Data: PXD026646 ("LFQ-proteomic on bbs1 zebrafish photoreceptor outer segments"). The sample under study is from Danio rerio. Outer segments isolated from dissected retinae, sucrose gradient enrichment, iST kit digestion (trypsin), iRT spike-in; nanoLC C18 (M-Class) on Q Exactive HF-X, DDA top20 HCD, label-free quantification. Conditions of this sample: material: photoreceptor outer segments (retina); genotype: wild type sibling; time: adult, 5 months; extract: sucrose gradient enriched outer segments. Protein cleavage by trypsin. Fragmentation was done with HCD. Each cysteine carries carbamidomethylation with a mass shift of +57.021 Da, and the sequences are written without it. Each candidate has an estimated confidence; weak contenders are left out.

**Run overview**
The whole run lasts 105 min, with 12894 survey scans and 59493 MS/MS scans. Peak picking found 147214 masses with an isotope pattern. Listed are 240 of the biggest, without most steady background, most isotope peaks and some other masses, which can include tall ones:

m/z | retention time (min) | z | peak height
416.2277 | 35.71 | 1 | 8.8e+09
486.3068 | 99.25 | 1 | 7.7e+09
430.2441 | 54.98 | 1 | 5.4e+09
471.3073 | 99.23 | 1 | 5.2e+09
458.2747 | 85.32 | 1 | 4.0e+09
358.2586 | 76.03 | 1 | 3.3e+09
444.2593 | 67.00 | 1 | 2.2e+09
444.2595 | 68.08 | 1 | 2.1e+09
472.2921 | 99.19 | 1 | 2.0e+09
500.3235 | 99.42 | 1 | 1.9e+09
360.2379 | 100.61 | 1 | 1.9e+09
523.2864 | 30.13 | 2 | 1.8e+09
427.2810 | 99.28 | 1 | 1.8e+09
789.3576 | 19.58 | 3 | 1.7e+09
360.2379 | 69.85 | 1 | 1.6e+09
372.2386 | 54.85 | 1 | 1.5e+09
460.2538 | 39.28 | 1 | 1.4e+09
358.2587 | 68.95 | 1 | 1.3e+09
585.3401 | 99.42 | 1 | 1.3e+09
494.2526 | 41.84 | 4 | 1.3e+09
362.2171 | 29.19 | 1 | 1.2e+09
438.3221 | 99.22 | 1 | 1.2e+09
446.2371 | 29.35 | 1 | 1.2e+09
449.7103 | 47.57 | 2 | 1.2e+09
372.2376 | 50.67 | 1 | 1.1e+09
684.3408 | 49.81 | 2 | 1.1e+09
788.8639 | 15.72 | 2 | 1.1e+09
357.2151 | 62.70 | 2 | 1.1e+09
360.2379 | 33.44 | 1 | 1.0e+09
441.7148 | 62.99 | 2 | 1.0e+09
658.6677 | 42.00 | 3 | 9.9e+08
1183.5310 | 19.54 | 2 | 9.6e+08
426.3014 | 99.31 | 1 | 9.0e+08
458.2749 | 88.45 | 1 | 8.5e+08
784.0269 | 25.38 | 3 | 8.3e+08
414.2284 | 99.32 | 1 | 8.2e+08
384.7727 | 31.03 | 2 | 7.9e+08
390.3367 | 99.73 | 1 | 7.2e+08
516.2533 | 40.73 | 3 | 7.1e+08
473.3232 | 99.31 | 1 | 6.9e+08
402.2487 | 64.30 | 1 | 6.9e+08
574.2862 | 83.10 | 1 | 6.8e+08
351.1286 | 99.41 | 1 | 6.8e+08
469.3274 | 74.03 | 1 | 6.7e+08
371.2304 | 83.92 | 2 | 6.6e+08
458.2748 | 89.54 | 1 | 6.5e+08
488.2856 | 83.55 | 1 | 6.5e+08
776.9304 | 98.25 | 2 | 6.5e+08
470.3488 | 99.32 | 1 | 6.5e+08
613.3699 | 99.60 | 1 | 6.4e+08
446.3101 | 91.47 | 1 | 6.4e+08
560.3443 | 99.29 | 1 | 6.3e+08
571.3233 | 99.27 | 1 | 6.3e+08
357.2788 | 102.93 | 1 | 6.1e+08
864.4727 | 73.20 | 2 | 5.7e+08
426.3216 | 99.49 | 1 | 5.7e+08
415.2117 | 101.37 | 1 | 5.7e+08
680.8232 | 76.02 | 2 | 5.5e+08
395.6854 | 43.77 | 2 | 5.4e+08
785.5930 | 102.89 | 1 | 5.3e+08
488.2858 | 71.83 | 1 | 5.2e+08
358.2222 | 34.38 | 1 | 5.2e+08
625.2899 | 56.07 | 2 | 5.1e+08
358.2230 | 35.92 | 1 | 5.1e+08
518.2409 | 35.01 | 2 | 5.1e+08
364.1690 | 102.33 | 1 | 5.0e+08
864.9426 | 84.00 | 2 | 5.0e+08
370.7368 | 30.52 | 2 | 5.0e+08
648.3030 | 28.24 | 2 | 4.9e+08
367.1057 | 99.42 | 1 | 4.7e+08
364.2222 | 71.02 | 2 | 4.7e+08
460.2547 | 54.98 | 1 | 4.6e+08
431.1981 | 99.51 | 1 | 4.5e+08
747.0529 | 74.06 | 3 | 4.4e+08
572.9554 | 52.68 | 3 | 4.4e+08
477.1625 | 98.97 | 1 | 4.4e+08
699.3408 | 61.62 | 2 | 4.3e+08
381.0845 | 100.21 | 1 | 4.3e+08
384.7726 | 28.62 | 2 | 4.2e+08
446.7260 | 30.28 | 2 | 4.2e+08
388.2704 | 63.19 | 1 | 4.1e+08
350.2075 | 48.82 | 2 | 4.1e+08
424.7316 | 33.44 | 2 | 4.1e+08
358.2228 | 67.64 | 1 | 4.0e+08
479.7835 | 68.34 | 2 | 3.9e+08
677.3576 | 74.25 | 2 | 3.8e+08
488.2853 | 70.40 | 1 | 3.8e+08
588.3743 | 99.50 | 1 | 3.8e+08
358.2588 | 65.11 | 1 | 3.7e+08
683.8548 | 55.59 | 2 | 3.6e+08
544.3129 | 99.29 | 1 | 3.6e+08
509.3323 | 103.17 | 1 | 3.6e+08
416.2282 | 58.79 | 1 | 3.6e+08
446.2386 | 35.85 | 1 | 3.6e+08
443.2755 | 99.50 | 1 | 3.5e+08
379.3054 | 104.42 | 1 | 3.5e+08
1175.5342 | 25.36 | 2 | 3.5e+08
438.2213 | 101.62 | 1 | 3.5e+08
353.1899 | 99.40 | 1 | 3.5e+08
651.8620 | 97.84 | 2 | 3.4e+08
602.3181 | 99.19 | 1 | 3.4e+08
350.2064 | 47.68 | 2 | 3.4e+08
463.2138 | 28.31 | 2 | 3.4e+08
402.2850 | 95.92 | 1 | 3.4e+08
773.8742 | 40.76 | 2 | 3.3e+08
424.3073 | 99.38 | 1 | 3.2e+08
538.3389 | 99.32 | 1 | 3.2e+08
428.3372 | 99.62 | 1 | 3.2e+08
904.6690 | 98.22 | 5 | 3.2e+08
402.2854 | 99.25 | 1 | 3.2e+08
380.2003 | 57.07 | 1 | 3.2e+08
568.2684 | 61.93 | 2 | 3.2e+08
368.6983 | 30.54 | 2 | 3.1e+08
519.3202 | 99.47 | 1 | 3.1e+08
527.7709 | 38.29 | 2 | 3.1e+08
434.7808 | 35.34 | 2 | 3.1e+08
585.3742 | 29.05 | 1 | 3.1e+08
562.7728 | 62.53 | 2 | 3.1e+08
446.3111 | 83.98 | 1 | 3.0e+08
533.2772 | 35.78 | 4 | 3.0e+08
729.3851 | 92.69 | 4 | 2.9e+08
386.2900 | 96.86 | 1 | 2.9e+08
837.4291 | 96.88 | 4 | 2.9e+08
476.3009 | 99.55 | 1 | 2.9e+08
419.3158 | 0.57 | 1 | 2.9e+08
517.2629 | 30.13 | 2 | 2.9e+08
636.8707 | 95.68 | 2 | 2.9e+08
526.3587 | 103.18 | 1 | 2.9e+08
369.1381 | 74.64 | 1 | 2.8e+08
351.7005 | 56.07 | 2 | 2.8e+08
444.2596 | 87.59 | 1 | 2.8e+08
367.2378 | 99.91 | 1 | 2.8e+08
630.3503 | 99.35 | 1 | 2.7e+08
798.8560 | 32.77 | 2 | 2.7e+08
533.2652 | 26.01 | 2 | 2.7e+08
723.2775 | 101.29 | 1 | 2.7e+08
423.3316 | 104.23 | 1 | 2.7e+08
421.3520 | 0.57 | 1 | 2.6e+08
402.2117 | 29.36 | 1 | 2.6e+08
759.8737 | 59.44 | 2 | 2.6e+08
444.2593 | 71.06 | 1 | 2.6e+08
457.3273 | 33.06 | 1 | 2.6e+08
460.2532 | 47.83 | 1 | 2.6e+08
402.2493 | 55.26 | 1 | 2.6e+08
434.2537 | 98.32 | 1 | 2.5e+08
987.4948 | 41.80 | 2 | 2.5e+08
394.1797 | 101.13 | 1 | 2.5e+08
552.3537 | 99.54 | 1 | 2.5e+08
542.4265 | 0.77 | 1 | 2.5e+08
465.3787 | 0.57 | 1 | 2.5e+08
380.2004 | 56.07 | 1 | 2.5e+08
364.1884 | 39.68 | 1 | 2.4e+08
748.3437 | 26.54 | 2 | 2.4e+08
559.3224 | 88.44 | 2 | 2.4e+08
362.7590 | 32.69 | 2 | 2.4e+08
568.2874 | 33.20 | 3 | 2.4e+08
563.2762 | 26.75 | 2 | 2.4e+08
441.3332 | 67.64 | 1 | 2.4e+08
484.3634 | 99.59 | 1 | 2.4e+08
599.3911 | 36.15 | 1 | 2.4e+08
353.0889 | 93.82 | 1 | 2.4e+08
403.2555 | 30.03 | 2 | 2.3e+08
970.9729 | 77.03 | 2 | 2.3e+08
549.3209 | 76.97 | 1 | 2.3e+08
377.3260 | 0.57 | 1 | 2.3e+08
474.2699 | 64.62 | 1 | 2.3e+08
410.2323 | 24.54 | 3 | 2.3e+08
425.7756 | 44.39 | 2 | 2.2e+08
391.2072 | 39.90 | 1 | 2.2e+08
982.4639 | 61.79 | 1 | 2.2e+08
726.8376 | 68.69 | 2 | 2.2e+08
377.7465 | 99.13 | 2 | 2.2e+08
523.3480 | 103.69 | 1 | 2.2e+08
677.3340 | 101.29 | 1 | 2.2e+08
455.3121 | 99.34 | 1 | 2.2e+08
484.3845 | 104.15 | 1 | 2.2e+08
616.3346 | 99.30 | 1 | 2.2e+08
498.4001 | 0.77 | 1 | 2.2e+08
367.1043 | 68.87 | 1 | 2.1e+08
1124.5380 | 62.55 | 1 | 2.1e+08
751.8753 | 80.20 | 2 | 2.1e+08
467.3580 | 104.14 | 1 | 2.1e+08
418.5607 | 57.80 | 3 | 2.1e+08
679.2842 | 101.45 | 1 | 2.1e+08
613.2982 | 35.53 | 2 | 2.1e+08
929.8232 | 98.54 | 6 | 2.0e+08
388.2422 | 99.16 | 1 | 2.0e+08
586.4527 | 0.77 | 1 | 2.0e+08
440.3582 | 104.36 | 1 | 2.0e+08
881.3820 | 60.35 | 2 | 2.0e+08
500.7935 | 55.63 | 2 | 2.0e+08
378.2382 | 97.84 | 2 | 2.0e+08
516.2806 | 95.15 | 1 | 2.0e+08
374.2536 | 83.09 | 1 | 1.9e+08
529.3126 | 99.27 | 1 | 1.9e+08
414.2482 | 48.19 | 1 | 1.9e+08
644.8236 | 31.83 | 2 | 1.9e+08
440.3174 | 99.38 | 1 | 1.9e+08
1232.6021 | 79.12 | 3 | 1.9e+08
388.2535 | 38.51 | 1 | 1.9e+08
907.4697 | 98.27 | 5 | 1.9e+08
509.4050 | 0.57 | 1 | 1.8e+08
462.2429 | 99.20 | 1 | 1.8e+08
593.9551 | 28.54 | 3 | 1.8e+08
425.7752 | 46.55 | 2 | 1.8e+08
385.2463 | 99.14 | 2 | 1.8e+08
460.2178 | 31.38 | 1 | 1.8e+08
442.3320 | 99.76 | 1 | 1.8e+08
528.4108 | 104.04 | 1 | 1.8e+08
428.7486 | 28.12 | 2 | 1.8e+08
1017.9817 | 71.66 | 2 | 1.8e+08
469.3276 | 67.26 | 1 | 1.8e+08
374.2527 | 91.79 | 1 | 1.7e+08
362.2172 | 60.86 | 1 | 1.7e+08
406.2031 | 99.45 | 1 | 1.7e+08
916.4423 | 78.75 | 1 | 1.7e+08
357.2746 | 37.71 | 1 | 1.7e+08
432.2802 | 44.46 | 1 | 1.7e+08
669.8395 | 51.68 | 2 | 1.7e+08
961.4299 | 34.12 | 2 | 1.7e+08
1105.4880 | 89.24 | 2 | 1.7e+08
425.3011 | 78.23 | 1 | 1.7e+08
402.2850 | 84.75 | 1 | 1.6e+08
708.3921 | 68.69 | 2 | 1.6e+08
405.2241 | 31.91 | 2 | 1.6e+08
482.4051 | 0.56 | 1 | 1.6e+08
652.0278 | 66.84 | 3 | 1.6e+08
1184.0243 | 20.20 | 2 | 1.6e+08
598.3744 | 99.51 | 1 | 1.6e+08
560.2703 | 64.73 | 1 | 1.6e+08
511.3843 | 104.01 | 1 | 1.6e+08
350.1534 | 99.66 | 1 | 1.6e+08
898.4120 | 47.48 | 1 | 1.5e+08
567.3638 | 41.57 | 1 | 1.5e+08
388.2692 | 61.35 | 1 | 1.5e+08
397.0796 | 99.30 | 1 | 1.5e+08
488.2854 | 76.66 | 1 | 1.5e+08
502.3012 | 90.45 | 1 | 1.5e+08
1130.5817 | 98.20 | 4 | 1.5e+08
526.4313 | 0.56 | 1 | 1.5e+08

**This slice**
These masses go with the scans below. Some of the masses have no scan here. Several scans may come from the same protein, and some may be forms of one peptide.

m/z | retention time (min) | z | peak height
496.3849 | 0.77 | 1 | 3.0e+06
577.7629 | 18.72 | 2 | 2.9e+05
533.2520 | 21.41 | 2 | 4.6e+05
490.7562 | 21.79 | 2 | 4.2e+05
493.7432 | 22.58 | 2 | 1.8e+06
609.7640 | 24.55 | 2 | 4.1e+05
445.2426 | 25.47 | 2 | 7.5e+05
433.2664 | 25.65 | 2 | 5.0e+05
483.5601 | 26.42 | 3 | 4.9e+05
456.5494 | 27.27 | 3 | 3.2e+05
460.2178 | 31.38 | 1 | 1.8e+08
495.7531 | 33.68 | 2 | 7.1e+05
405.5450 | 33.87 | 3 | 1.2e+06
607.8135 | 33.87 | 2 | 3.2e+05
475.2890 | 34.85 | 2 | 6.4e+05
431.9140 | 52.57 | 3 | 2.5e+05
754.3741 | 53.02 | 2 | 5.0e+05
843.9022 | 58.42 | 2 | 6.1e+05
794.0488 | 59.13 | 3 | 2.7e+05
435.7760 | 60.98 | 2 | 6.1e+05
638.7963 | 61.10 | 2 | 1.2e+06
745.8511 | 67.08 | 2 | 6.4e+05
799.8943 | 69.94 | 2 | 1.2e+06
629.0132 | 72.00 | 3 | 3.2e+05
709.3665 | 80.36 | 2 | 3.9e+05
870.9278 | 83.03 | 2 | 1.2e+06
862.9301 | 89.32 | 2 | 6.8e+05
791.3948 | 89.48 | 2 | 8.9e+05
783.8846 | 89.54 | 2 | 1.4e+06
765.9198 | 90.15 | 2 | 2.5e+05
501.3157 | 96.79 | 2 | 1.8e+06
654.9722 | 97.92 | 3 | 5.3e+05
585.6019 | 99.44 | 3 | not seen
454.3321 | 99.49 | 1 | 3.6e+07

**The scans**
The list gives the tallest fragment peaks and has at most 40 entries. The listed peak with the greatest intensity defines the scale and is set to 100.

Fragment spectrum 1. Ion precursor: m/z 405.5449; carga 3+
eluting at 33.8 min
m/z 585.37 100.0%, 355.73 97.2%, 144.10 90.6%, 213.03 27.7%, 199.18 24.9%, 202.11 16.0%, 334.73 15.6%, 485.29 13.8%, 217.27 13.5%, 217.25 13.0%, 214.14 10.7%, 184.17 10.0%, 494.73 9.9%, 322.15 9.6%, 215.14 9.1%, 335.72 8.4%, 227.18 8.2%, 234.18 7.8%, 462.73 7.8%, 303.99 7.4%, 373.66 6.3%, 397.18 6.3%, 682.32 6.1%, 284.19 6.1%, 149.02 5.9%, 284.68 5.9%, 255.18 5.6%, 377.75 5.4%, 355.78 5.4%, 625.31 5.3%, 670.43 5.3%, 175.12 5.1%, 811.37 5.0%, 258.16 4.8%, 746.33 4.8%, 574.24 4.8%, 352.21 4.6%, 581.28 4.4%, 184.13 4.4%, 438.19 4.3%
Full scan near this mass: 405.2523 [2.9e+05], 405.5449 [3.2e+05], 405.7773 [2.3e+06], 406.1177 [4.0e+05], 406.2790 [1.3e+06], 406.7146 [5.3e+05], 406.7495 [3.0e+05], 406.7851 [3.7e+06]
Proposed sequence: LLLETAHDM(+15.99)R - high, 90%
Source protein: Retinal guanylyl cyclase 2 isoform X1 (gc2, A0AC58FXA4)
Fragment annotation:
175.12,y1
199.18,a2
227.18,b2
258.16,y2-CH4SO
322.15,y2
373.66,y6²⁺
438.19,y7²⁺
462.73,y8-CH4SO²⁺
494.73,y8²⁺
574.24,y4
581.28,y5-CH4SO
682.32,y6-CH4SO
746.33,y6
811.37,y7-CH4SO

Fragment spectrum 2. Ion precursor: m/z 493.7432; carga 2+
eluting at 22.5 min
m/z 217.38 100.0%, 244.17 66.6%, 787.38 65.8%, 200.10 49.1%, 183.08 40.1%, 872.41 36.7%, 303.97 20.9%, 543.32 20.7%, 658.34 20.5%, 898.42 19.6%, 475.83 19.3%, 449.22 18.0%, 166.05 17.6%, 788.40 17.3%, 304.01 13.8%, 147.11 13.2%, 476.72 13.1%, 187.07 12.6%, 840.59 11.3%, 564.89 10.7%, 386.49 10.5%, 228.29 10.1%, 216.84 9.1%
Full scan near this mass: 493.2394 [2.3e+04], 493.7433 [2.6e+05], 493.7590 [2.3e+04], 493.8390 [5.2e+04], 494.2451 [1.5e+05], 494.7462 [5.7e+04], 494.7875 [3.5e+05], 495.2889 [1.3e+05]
Proposed sequence: AQEDGELPK - very high, 99%
Source protein: Retinal guanylyl cyclase 2 isoform X1 (gc2, A0AC58FXA4)
Fragment annotation:
147.11,y1
183.08,b2-NH3
187.07,internal GE
200.10,b2
244.17,y2
449.22,y8-H2O²⁺
543.32,y5
658.34,y6
787.38,y7
898.42,y8-NH3

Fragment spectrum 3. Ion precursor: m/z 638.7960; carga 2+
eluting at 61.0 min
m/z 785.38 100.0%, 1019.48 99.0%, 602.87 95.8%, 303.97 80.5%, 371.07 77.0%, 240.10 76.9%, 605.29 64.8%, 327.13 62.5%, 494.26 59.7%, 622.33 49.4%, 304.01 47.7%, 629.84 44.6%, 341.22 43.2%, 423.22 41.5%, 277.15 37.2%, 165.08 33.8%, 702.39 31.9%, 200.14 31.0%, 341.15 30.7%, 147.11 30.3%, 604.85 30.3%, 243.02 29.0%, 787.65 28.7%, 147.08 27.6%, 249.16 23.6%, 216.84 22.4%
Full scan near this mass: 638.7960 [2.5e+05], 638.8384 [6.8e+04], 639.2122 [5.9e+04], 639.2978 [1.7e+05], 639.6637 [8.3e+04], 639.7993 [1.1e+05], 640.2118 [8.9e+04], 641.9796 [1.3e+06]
Proposed sequence: EQSFYQAFEK - very high, 99%
Source protein: Retinal guanylyl cyclase 2 isoform X1 (gc2, A0AC58FXA4)
Fragment annotation:
147.11,y1
240.10,b2-H2O
327.13,b3-H2O
423.22,y3
494.26,y4
605.29,y5-NH3
785.38,y6
1019.48,y8

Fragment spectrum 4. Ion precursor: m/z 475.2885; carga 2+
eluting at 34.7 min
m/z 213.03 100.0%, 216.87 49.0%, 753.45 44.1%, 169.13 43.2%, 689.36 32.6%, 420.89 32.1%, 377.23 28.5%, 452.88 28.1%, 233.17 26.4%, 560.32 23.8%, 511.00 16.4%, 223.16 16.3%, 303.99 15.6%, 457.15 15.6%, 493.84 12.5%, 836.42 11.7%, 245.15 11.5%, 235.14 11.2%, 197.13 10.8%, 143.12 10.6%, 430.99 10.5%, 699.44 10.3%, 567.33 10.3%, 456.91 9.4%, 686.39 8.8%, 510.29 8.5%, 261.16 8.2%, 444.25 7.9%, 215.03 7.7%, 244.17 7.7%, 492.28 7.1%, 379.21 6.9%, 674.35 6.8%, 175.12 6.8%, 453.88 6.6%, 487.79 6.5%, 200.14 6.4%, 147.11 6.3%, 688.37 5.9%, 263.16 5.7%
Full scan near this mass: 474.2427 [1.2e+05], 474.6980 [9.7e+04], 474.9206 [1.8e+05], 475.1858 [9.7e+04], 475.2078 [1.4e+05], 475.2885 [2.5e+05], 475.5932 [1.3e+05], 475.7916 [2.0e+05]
Proposed sequence: unknown

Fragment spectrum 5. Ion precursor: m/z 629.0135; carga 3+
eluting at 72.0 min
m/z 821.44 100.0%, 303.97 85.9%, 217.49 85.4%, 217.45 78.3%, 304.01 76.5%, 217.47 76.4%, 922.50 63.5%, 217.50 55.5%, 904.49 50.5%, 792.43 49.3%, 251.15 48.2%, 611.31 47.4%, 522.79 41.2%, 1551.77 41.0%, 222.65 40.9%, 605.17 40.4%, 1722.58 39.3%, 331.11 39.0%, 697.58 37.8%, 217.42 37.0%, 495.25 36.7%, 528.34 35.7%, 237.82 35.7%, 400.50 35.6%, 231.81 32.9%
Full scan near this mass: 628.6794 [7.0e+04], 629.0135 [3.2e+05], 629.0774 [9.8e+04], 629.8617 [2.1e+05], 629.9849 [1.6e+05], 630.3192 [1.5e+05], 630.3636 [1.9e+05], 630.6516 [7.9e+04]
Proposed sequence: LHQTALQAVTPITSFEK at M+1 - high, 90%
Source protein: DCC-interacting protein 13-beta (appl2, B2XCM0)
Fragment annotation:
251.15,b2
611.31,y5
792.43,b7
821.44,y7
922.50,y8

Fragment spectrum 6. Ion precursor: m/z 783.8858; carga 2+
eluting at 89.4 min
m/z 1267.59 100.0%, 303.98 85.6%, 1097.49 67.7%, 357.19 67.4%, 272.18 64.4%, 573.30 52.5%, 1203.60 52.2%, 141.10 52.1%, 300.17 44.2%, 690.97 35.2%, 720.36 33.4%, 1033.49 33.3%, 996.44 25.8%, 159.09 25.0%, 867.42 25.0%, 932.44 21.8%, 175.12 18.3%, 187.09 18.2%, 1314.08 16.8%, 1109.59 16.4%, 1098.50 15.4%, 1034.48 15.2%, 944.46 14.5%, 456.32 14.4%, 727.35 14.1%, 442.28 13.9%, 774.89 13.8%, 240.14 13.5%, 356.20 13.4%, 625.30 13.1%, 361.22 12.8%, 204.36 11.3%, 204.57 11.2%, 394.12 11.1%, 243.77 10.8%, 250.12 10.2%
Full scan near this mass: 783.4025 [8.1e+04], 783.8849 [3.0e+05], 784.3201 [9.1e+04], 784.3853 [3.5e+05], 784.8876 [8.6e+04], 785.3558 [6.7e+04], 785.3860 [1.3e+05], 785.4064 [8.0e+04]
Proposed sequence: LWGLTEM(+15.99)FPDSVR - very high, 99%
Source protein: Mitochondrial import receptor subunit TOM22 homolog (tomm22, Q6IQJ1)
Fragment annotation:
159.09,W immonium
175.12,y1
272.18,a2
300.17,b2
357.19,b3
361.22,y3
573.30,y5
625.30,y11-H2O²⁺
720.36,y6
727.35,y12²⁺
774.89,precursor-H2O²⁺
867.42,y7
996.44,y8
1033.49,y9-CH4SO
1097.49,y9
1203.60,y11-CH4SO
1267.59,y11

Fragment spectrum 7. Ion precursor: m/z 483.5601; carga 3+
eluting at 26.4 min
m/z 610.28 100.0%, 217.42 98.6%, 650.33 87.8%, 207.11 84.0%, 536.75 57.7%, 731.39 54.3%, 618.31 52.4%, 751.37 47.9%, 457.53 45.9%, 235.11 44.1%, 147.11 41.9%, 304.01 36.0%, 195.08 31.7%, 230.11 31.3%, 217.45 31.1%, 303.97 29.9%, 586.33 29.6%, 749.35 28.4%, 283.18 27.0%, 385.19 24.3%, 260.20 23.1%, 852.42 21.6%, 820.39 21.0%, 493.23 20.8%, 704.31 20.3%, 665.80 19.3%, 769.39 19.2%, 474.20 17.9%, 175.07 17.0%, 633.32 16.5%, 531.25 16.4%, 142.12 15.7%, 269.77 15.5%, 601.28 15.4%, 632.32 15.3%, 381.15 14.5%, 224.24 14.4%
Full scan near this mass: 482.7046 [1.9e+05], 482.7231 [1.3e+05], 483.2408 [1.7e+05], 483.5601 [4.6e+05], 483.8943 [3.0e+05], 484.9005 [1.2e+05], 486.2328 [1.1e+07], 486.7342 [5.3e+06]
Proposed sequence: TQFSTDHDEQLK - very high, 99%
Source protein: Phytanoyl-CoA dioxygenase domain-containing protein 1 (phyhd1, Q5U3U0)
Fragment annotation:
147.11,y1
230.11,b2
260.20,y2
385.19,y6²⁺
493.23,y8²⁺
536.75,y9²⁺
601.28,y10-H2O²⁺
610.28,y10²⁺
665.80,y11-NH3²⁺
751.37,y6-H2O
769.39,y6

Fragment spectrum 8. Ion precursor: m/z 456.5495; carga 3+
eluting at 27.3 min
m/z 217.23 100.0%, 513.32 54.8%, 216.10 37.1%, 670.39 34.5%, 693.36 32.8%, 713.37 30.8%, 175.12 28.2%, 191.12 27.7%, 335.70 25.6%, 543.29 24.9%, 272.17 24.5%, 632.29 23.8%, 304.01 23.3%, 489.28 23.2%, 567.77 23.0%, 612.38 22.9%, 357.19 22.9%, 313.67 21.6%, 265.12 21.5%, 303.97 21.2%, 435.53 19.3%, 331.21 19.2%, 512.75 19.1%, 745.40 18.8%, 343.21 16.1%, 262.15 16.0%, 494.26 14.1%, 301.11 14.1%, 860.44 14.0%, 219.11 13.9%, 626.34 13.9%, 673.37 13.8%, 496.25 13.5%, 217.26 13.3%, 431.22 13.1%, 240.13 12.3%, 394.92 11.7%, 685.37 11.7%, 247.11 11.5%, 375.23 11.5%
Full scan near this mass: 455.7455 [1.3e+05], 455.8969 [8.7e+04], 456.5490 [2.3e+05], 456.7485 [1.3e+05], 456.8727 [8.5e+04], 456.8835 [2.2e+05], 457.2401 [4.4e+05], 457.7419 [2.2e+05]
Proposed sequence: SQEYFSHNTVR - very high, 99%
Source protein: Serine/threonine-protein phosphatase (ppp3ca, F1QD93)
Fragment annotation:
175.12,y1
216.10,b2
313.67,y5²⁺
357.19,y6²⁺
489.28,y4
567.77,y9-H2O²⁺
626.34,y5
632.29,y10-NH3²⁺
713.37,y6
860.44,y7

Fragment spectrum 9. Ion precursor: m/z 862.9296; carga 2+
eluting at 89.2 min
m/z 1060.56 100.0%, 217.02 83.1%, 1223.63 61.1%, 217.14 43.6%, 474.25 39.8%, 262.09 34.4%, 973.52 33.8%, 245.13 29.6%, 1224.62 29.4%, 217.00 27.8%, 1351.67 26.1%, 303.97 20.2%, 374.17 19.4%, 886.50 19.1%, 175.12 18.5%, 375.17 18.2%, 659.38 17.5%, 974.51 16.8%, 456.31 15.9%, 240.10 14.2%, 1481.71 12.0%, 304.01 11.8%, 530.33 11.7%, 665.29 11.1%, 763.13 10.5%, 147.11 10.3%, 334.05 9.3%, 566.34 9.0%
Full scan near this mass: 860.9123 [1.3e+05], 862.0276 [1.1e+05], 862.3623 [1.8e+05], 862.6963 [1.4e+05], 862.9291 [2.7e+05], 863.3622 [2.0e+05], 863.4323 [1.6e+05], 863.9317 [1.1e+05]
Proposed sequence: MLEQYSSNLEELIR - very high, 99%
Source protein: Retinal guanylyl cyclase 2 isoform X1 (gc2, A0AC58FXA4)
Fragment annotation:
175.12,y1
217.14,a2
245.13,b2
374.17,b3
530.33,y4
659.38,y5
665.29,b5
886.50,y7
973.52,y8
1060.56,y9
1223.63,y10
1351.67,y11

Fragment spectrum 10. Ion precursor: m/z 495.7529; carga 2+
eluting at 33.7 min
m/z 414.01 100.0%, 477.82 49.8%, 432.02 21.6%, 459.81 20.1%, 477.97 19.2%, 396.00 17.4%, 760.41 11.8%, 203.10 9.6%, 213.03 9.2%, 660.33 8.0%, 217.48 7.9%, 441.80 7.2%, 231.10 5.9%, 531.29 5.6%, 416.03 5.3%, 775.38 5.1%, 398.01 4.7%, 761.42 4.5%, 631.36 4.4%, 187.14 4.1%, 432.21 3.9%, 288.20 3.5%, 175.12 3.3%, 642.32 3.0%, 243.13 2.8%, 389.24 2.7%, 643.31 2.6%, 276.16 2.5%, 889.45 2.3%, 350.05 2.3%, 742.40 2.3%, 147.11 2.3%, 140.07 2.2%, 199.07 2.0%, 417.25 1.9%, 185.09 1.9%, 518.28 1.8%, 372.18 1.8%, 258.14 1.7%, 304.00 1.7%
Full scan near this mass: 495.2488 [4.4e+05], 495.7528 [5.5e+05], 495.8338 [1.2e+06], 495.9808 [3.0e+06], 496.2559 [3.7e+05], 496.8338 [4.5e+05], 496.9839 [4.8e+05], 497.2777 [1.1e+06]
Proposed sequence: TEELEIEK - high, 90%
Source protein: Retinal guanylyl cyclase 2 isoform X1 (gc2, A0AC58FXA4)
Fragment annotation:
147.11,y1
203.10,a2
231.10,b2
258.14,y2-H2O
276.16,y2
389.24,y3
518.28,y4
631.36,y5
742.40,y6-H2O
760.41,y6
889.45,y7

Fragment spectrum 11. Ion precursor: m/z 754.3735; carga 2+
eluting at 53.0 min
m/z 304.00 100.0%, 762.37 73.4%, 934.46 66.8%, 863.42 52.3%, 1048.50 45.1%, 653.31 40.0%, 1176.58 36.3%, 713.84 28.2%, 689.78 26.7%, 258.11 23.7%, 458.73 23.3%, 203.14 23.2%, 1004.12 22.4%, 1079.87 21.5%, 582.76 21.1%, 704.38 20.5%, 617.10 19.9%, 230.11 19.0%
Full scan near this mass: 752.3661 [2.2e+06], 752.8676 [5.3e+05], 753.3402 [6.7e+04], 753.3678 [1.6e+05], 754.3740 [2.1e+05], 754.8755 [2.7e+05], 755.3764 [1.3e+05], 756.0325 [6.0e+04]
Proposed sequence: RAEEYLTANQEAL - very high, 99%
Source protein: Serine/threonine protein phosphatase 2A regulatory subunit (ppp2r5d, Q6NWX4)
Fragment annotation:
203.14,y2
230.11,internal QE-CO
258.11,internal QE
458.73,b8-H2O²⁺
653.31,b11²⁺
762.37,b6
863.42,b7
934.46,b8
1048.50,b9
1176.58,b10

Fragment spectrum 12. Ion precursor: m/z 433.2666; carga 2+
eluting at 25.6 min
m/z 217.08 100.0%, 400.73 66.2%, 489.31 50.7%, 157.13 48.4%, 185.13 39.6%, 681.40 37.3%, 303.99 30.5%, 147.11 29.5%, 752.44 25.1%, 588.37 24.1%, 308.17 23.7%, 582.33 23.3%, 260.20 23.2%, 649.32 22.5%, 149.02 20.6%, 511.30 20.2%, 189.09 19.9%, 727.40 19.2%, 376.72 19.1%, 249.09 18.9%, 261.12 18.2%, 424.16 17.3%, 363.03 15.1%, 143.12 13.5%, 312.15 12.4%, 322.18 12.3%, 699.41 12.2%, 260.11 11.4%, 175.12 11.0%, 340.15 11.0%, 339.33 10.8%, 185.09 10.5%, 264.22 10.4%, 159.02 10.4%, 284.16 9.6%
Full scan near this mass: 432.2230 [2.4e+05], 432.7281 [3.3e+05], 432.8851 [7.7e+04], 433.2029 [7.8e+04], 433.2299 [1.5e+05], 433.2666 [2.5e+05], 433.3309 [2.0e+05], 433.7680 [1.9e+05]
Proposed sequence: LAVAHINK - very high, 98%
Source protein: Retinal guanylyl cyclase 2 isoform X1 (gc2, A0AC58FXA4)
Fragment annotation:
147.11,y1
157.13,a2
185.13,b2
308.17,internal VAH
322.18,internal AHI
376.72,y7²⁺
511.30,y4
582.33,y5
681.40,y6
752.44,y7

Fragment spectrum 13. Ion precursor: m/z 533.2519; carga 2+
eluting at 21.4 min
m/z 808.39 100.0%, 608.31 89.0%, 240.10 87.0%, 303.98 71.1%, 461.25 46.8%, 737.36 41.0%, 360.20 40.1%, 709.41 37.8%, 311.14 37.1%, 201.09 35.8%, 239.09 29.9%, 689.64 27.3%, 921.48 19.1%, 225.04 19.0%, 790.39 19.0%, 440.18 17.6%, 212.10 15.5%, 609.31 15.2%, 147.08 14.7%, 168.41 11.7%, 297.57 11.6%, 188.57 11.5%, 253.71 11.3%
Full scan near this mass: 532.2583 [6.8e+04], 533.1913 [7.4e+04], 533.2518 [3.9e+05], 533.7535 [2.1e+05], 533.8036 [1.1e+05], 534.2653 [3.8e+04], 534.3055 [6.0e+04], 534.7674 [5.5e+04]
Proposed sequence: EQAEFTGQR - very high, 99%
Source protein: Serine/threonine-protein phosphatase PGAM5, mitochondrial (pgam5, Q502L2)
Fragment annotation:
201.09,internal AE
240.10,b2-H2O
311.14,b3-H2O
360.20,y3
440.18,b4-H2O
461.25,y4
608.31,y5
737.36,y6
790.39,y7-H2O
808.39,y7

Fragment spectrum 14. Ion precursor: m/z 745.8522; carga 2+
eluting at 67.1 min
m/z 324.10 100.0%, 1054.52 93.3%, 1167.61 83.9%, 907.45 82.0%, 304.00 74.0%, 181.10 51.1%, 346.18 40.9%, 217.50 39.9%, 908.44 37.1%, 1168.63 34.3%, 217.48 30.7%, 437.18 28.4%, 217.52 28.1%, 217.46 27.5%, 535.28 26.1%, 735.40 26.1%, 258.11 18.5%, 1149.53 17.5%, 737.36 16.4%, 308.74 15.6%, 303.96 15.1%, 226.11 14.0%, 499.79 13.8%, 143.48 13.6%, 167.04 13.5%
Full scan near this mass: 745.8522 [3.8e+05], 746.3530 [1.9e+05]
Proposed sequence: YCLFGDTVTTASR - high, 90%
Source protein: Retinal guanylyl cyclase 2 isoform X1 (gc2, A0AC58FXA4)
Fragment annotation:
324.10,b2
437.18,b3
535.28,y5
735.40,y7
907.45,y9
1054.52,y10
1167.61,y11

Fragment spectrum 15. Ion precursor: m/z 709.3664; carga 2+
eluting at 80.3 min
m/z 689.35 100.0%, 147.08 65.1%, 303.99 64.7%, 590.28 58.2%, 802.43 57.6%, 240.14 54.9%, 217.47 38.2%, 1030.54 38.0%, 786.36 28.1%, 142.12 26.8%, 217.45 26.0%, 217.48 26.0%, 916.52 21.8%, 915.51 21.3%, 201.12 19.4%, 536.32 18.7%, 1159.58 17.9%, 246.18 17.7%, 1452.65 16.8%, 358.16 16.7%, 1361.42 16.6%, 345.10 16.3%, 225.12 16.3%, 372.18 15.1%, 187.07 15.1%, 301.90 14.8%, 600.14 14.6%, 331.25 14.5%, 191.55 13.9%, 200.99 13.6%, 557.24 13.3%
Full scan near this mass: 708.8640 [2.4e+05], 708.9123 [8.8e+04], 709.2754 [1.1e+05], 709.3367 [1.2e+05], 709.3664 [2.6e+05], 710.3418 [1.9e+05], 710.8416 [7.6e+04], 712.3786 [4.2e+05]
Proposed sequence: GSLEDLLVNDDVK at M+1 - very high, 99%
Source protein: Retinal guanylyl cyclase 2 isoform X1 (gc2, A0AC58FXA4)
Fragment annotation:
201.12,internal SL
240.14,b3-H2O
246.18,y2
358.16,internal LED
590.28,y5
689.35,y6
802.43,y7
915.51,y8
916.52,y8 isotope
1030.54,y9
1159.58,y10

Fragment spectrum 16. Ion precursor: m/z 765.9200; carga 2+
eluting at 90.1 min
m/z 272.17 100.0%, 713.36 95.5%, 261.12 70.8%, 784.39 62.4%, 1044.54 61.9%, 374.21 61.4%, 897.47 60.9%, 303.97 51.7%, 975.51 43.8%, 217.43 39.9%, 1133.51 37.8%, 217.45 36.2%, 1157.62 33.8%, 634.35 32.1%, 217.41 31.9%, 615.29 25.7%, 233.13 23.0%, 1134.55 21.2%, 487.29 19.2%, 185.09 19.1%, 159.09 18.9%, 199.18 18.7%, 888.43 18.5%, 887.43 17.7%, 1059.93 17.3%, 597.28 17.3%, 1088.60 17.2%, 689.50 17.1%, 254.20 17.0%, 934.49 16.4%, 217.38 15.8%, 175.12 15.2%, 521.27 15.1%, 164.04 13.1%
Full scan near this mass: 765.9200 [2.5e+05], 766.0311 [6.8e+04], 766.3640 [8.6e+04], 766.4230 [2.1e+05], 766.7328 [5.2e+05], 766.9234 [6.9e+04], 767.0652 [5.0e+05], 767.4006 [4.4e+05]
Proposed sequence: PYIIFIAPPSQER - high, 90%
Fragment annotation:
175.12,y1
185.09,internal PS
233.13,a2
261.12,b2
374.21,b3
487.29,b4
634.35,b5
713.36,y6
784.39,y7
897.47,y8
1044.54,y9
1157.62,y10

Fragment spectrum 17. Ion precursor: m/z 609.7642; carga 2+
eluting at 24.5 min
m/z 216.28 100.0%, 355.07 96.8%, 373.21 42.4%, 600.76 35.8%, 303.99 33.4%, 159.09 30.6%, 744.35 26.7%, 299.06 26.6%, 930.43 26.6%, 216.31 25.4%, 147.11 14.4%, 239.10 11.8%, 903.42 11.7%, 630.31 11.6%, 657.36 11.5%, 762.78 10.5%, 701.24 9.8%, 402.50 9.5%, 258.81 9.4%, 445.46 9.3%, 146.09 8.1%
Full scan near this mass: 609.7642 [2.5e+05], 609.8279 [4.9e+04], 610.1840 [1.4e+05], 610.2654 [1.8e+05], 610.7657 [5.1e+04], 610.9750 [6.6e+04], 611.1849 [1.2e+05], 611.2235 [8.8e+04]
Proposed sequence: QCWNEQPEK - very high, 99%
Source protein: Retinal guanylyl cyclase 2 isoform X1 (gc2, A0AC58FXA4)
Fragment annotation:
147.11,y1
159.09,W immonium
373.21,y3
600.76,precursor-H2O²⁺
630.31,y5
701.24,b5-NH3
744.35,y6
930.43,y7

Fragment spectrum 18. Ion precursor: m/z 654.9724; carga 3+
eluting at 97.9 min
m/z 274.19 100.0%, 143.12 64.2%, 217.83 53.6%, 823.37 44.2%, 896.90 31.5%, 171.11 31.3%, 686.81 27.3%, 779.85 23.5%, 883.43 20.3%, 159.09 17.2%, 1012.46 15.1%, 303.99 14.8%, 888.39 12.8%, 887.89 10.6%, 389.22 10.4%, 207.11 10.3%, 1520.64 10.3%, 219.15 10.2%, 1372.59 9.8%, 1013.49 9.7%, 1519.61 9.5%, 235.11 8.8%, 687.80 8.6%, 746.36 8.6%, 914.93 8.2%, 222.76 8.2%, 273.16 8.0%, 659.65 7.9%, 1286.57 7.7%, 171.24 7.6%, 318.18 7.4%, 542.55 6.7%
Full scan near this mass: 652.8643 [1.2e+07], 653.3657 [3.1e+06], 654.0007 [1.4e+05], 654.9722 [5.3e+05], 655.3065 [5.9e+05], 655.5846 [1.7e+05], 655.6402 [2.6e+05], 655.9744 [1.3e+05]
Proposed sequence: AVFSWSCIEHELDDVR - very high, 99%
Source protein: Retinal guanylyl cyclase 2 isoform X1 (gc2, A0AC58FXA4)
Fragment annotation:
143.12,a2
159.09,W immonium
171.11,b2
207.11,internal FS-CO
235.11,internal FS
274.19,y2
318.18,b3
389.22,y3
686.81,y11²⁺
746.36,y6
779.85,y12²⁺
823.37,y13²⁺
883.43,y7
887.89,y14-H2O²⁺
888.39,y14-NH3²⁺
896.90,y14²⁺
1012.46,y8

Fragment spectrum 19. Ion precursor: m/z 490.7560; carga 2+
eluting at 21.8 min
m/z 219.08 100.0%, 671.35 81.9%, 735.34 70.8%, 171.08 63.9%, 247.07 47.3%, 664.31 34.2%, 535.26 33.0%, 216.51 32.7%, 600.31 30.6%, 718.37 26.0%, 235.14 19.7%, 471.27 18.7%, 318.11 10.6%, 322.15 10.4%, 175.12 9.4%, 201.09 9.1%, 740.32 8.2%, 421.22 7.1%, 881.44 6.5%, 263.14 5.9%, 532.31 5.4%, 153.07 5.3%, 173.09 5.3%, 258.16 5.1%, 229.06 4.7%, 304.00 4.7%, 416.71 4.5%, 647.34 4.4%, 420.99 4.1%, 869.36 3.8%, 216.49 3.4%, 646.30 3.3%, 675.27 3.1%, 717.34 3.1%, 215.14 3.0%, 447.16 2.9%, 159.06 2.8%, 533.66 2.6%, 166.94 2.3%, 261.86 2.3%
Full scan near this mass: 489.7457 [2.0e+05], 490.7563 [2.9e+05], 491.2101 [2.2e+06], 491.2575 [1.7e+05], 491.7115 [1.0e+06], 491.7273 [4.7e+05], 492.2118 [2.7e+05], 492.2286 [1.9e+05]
Proposed sequence: VYADANTVK - very high, 99%
Source protein: non-specific serine/threonine protein kinase (csnk2a2a, Q90457)
Fragment annotation:
235.14,a2
263.14,b2
532.31,y5
647.34,y6
718.37,y7
881.44,y8

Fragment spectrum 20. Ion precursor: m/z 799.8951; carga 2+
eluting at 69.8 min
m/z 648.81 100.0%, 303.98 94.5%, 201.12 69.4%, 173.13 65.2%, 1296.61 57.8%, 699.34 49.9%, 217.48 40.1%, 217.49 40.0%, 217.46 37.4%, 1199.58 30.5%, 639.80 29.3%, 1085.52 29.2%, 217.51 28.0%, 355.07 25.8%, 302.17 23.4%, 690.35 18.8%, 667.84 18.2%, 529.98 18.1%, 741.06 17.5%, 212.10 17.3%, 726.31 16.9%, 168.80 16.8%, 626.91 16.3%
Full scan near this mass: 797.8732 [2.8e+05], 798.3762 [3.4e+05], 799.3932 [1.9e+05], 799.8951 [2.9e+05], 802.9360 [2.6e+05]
Proposed sequence: SITPNTSDVFELM(+15.99)K at M+1 - high, 85%
Source protein: Retinal guanylyl cyclase 2 isoform X1 (gc2, A0AC58FXA4)
Fragment annotation:
173.13,a2
201.12,b2
212.10,internal PN
302.17,b3
639.80,y11-H2O²⁺
648.81,y11²⁺
699.34,y12²⁺
1085.52,y9
1199.58,y10
1296.61,y11

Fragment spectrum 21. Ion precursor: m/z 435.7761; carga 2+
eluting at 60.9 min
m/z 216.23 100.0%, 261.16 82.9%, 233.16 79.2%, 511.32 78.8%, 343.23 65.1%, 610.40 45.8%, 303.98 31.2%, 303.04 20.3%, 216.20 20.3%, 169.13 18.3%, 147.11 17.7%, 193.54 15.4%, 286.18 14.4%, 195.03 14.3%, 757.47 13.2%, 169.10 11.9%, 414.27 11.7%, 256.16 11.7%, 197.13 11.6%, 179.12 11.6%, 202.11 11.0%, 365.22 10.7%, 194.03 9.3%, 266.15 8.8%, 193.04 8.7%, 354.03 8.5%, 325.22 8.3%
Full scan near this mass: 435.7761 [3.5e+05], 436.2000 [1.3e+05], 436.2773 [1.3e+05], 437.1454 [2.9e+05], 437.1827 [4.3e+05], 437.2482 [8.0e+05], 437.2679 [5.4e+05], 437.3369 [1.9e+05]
Proposed sequence: LFVPAPVK - very high, 99%
Source protein: Phytanoyl-CoA dioxygenase domain-containing protein 1 (phyhd1, Q5U3U0)
Fragment annotation:
147.11,y1
169.10,internal PA
169.13,internal VP-CO
197.13,internal VP
233.16,a2
256.16,y5²⁺
261.16,b2
266.15,internal PAP
343.23,y3
365.22,internal VPAP
414.27,y4
511.32,y5
610.40,y6
757.47,y7

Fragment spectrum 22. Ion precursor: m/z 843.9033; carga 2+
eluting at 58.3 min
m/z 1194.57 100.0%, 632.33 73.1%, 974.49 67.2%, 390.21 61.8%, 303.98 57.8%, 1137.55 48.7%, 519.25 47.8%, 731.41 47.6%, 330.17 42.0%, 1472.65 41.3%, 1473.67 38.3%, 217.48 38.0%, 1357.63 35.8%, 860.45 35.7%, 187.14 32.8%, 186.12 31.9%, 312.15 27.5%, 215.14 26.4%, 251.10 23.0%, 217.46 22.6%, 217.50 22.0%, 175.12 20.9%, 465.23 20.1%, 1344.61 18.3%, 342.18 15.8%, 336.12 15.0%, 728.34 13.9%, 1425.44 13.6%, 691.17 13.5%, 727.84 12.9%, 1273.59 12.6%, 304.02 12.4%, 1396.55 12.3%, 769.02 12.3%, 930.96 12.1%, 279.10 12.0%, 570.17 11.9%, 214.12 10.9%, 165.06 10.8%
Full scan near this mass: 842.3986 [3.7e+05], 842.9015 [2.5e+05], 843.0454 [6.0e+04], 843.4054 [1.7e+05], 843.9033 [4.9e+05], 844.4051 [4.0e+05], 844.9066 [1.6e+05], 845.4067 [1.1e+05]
Proposed sequence: ITDYGYNEVLESQR - very high, 99%
Source protein: Retinal guanylyl cyclase 2 isoform X1 (gc2, A0AC58FXA4)
Fragment annotation:
175.12,y1
187.14,a2
215.14,b2
251.10,internal DY-CO
279.10,internal DY
312.15,b3-H2O
330.17,b3
336.12,internal DYG
390.21,y3
519.25,y4
632.33,y5
727.84,y12-H2O²⁺
728.34,y12-H2O²⁺ isotope
731.41,y6
860.45,y7
974.49,y8
1137.55,y9
1194.57,y10
1357.63,y11
1472.65,y12

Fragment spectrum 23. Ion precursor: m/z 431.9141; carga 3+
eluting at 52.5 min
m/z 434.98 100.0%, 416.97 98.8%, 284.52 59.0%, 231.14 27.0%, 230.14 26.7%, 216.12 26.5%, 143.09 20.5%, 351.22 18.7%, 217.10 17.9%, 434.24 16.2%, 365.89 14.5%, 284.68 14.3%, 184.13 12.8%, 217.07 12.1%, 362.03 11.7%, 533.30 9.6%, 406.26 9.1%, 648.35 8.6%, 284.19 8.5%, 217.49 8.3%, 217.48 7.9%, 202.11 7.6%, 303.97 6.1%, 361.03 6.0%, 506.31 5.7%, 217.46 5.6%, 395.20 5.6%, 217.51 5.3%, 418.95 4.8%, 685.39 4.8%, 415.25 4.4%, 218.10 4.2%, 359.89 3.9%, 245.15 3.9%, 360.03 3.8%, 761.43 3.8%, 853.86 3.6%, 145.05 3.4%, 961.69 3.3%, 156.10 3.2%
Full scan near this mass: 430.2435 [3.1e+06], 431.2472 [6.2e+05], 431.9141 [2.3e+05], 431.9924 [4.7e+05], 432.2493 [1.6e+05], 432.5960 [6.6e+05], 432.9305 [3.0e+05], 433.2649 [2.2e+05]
Proposed sequence: SHGLPVGIVTSAR - high, 90%
Source protein: Retinal guanylyl cyclase 2 isoform X1 (gc2, A0AC58FXA4)
Fragment annotation:
395.20,b4
434.24,y4
533.30,y5
648.35,b7
761.43,b8

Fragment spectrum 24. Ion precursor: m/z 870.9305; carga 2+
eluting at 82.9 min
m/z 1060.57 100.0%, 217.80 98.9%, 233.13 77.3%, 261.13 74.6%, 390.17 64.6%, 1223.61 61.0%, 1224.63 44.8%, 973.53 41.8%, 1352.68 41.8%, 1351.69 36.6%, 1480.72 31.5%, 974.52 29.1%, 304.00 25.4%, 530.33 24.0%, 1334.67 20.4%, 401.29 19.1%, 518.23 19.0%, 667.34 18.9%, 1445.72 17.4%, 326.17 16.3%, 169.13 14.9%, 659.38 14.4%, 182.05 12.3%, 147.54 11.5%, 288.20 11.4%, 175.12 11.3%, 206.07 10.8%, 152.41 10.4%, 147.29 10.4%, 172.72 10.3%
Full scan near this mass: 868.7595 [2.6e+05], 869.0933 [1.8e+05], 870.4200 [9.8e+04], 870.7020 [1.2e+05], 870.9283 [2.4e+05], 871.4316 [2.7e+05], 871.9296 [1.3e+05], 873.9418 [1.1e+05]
Compared with scan 9, the neutral mass is about 16.00 Da heavier. Recurring here: scan 9's y1, y4, y5, y8, y9 and y11. Moved by the same mass: scan 9's b2 to 261.13, b3 to 390.17.
Proposed sequence: M(+15.99)LEQYSSNLEELIR - very high, 99%
Source protein: Retinal guanylyl cyclase 2 isoform X1 (gc2, A0AC58FXA4)
Fragment annotation:
175.12,y1
233.13,a2
261.13,b2
288.20,y2
326.17,b3-CH4SO
390.17,b3
401.29,y3
518.23,b4
530.33,y4
659.38,y5
667.34,y11-H2O²⁺
973.53,y8
1060.57,y9
1334.67,y11-NH3
1351.69,y11
1352.68,y11 isotope
1480.72,y12

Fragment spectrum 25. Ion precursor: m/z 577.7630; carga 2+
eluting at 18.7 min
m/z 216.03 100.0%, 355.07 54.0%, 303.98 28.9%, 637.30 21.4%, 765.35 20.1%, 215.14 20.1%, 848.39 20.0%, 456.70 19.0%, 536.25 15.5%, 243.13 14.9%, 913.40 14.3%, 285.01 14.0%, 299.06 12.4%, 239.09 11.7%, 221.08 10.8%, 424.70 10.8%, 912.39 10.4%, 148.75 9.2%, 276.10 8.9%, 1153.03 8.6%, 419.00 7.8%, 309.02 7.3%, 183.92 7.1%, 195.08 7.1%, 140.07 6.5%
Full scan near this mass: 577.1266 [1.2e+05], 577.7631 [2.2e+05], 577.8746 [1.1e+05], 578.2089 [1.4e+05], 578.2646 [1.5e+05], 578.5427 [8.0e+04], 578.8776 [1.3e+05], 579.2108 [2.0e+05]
Proposed sequence: IEM(+15.99)QTDM(+15.99)VR - very high, 99%
Source protein: Retinal guanylyl cyclase 2 isoform X1 (gc2, A0AC58FXA4)
Fragment annotation:
215.14,a2
243.13,b2
424.70,y7-CH4SO²⁺
456.70,y7²⁺
536.25,y4
637.30,y5
765.35,y6
848.39,y7-CH4SO
912.39,y7

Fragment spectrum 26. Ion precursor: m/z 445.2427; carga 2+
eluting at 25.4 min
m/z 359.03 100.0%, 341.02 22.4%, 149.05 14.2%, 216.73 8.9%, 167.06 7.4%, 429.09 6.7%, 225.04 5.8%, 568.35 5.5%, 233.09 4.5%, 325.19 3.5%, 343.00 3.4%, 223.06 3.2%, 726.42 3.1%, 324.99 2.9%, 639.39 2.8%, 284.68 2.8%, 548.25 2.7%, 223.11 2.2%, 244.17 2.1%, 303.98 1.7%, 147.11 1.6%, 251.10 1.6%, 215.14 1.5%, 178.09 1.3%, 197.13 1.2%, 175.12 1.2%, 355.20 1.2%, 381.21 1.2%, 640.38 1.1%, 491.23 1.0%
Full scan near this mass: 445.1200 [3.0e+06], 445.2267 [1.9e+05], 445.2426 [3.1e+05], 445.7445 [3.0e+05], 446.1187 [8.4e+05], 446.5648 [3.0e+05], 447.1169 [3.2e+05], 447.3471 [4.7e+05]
Proposed sequence: YSAPVQPK - high, 85%
Fragment annotation:
147.11,y1
223.11,a2
233.09,b2-H2O
244.17,y2
251.10,b2
284.68,y5²⁺
355.20,y3-NH3
568.35,y5
639.39,y6
726.42,y7

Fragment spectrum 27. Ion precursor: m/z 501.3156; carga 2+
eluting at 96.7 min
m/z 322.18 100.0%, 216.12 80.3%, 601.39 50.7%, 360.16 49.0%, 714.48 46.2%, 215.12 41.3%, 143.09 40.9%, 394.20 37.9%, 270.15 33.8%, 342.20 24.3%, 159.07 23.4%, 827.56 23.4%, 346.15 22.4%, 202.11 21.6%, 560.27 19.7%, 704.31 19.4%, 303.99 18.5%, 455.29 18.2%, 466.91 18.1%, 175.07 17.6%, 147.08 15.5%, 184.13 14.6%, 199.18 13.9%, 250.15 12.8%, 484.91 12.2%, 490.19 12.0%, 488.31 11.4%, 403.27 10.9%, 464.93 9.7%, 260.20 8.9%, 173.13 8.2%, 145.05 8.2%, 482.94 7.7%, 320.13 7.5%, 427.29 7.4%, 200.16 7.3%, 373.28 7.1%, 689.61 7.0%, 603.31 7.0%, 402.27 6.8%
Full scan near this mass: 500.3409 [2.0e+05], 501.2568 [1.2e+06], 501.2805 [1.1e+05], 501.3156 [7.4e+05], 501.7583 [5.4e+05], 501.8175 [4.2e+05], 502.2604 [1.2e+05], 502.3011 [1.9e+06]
Proposed sequence: SSLILDLIK - very high, 99%
Source protein: Retinal guanylyl cyclase 2 isoform X1 (gc2, A0AC58FXA4)
Fragment annotation:
147.08,a2
175.07,b2
260.20,y2
270.15,b3-H2O
342.20,internal ILD
373.28,y3
427.29,internal SLIL
455.29,internal LILD
488.31,y4
601.39,y5
714.48,y6
827.56,y7

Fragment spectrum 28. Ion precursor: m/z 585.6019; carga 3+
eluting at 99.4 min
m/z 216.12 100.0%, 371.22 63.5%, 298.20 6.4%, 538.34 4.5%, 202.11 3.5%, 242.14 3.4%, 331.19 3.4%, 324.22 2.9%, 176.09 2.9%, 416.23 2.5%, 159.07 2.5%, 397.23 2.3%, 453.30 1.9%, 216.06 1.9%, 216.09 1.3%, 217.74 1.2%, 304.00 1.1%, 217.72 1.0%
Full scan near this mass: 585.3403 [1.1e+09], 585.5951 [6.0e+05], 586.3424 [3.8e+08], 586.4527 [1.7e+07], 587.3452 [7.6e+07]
Proposed sequence: no confident match

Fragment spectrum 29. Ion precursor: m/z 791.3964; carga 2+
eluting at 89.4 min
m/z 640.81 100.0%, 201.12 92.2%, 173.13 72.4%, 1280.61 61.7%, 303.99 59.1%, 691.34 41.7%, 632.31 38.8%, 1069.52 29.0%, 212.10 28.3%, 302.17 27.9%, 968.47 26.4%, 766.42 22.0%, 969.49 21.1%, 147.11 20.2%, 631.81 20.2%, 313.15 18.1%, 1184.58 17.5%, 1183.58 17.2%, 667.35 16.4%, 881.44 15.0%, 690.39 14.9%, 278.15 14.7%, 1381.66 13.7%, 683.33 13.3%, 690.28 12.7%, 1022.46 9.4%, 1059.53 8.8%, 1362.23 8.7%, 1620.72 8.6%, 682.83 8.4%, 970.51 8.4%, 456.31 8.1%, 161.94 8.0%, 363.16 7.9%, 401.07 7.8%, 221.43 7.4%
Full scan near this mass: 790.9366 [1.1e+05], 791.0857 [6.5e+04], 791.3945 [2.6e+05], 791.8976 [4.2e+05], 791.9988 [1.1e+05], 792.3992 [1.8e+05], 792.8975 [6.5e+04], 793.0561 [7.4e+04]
Proposed sequence: SITPNTSDVFELMK - very high, 99%
Source protein: Retinal guanylyl cyclase 2 isoform X1 (gc2, A0AC58FXA4)
Fragment annotation:
147.11,y1
173.13,a2
201.12,b2
212.10,internal PN
278.15,y2
302.17,b3
313.15,internal TPN
631.81,y11-H2O²⁺
632.31,y11-NH3²⁺
640.81,y11²⁺
667.35,y5
682.83,y12-NH3²⁺
683.33,b7-H2O
691.34,y12²⁺
766.42,y6
881.44,y7
968.47,y8
1069.52,y9
1183.58,y10
1184.58,y10 isotope
1280.61,y11
1381.66,y12

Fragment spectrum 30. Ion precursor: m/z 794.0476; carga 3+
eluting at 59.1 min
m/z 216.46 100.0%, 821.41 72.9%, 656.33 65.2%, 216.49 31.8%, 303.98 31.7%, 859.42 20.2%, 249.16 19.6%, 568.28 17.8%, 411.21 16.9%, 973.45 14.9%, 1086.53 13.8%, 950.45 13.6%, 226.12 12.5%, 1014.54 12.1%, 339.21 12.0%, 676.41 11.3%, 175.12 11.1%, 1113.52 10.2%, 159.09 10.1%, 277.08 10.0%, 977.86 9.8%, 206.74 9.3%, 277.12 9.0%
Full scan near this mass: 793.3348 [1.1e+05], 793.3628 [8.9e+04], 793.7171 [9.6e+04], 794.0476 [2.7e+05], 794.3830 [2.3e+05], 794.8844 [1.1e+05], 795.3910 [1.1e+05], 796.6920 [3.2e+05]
Proposed sequence: VVHIINAEM(+15.99)ENYEPGVYTER at M+1 - high, 90%
Source protein: Catenin alpha-2 (Ctnna2, B7ZC77)
Fragment annotation:
175.12,y1
411.21,y7²⁺
568.28,y4
676.41,b6
821.41,y7
950.45,y8
1113.52,y9

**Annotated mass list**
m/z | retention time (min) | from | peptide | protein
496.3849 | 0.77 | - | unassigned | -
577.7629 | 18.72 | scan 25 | IEM(+15.99)QTDM(+15.99)VR | gc2
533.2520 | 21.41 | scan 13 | EQAEFTGQR | pgam5
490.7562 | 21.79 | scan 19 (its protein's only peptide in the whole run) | VYADANTVK | csnk2a2a (rests on one peptide)
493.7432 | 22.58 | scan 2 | AQEDGELPK | gc2
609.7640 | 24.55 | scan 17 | QCWNEQPEK | gc2
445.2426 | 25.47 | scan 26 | YSAPVQPK | -
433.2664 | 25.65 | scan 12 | LAVAHINK | gc2
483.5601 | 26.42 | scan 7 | TQFSTDHDEQLK | phyhd1
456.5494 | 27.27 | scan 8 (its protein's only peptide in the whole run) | SQEYFSHNTVR | ppp3ca (rests on one peptide)
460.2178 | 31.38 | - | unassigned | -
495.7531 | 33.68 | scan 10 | TEELEIEK | gc2
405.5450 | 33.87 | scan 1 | LLLETAHDM(+15.99)R | gc2
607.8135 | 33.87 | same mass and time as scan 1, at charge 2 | LLLETAHDM(+15.99)R | gc2
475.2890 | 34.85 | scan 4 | unassigned | -
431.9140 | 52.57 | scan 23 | SHGLPVGIVTSAR | gc2
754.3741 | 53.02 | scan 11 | RAEEYLTANQEAL | ppp2r5d
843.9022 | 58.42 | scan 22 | ITDYGYNEVLESQR | gc2
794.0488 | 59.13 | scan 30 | VVHIINAEM(+15.99)ENYEPGVYTER at M+1 | Ctnna2
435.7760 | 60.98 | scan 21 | LFVPAPVK | phyhd1
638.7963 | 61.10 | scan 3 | EQSFYQAFEK | gc2
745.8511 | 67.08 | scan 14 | YCLFGDTVTTASR | gc2
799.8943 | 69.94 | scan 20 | SITPNTSDVFELM(+15.99)K at M+1 | gc2
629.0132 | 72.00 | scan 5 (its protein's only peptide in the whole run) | LHQTALQAVTPITSFEK at M+1 | appl2 (rests on one peptide)
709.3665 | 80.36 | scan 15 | GSLEDLLVNDDVK at M+1 | gc2
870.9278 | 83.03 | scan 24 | M(+15.99)LEQYSSNLEELIR | gc2
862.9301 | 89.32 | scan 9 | MLEQYSSNLEELIR | gc2
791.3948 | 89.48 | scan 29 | SITPNTSDVFELMK | gc2
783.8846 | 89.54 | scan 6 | LWGLTEM(+15.99)FPDSVR | tomm22
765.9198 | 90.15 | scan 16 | PYIIFIAPPSQER | -
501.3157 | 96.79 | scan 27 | SSLILDLIK | gc2
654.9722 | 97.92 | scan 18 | AVFSWSCIEHELDDVR | gc2
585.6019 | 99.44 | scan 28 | unassigned | -
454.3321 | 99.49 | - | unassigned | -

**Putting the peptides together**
- Scans 1, 2, 3, 9, 10, 12, 14, 15, 17, 18, 20, 22, 23, 24, 25, 27 and 29: 15 peptides of Retinal guanylyl cyclase 2 isoform X1 (gc2, A0AC58FXA4). These scans cover residues 83-90, 150-165, 216-228, 266-275, 326-344, 429-437, 586-599, 629-641, 648-656, 686-699, 790-798, 827-840, 843-850 and 1000-1012 of its 1120 residues.
- Scans 7 and 21: 2 peptides of Phytanoyl-CoA dioxygenase domain-containing protein 1 (phyhd1, Q5U3U0). These scans cover residues 51-62 and 226-233 of its 291 residues.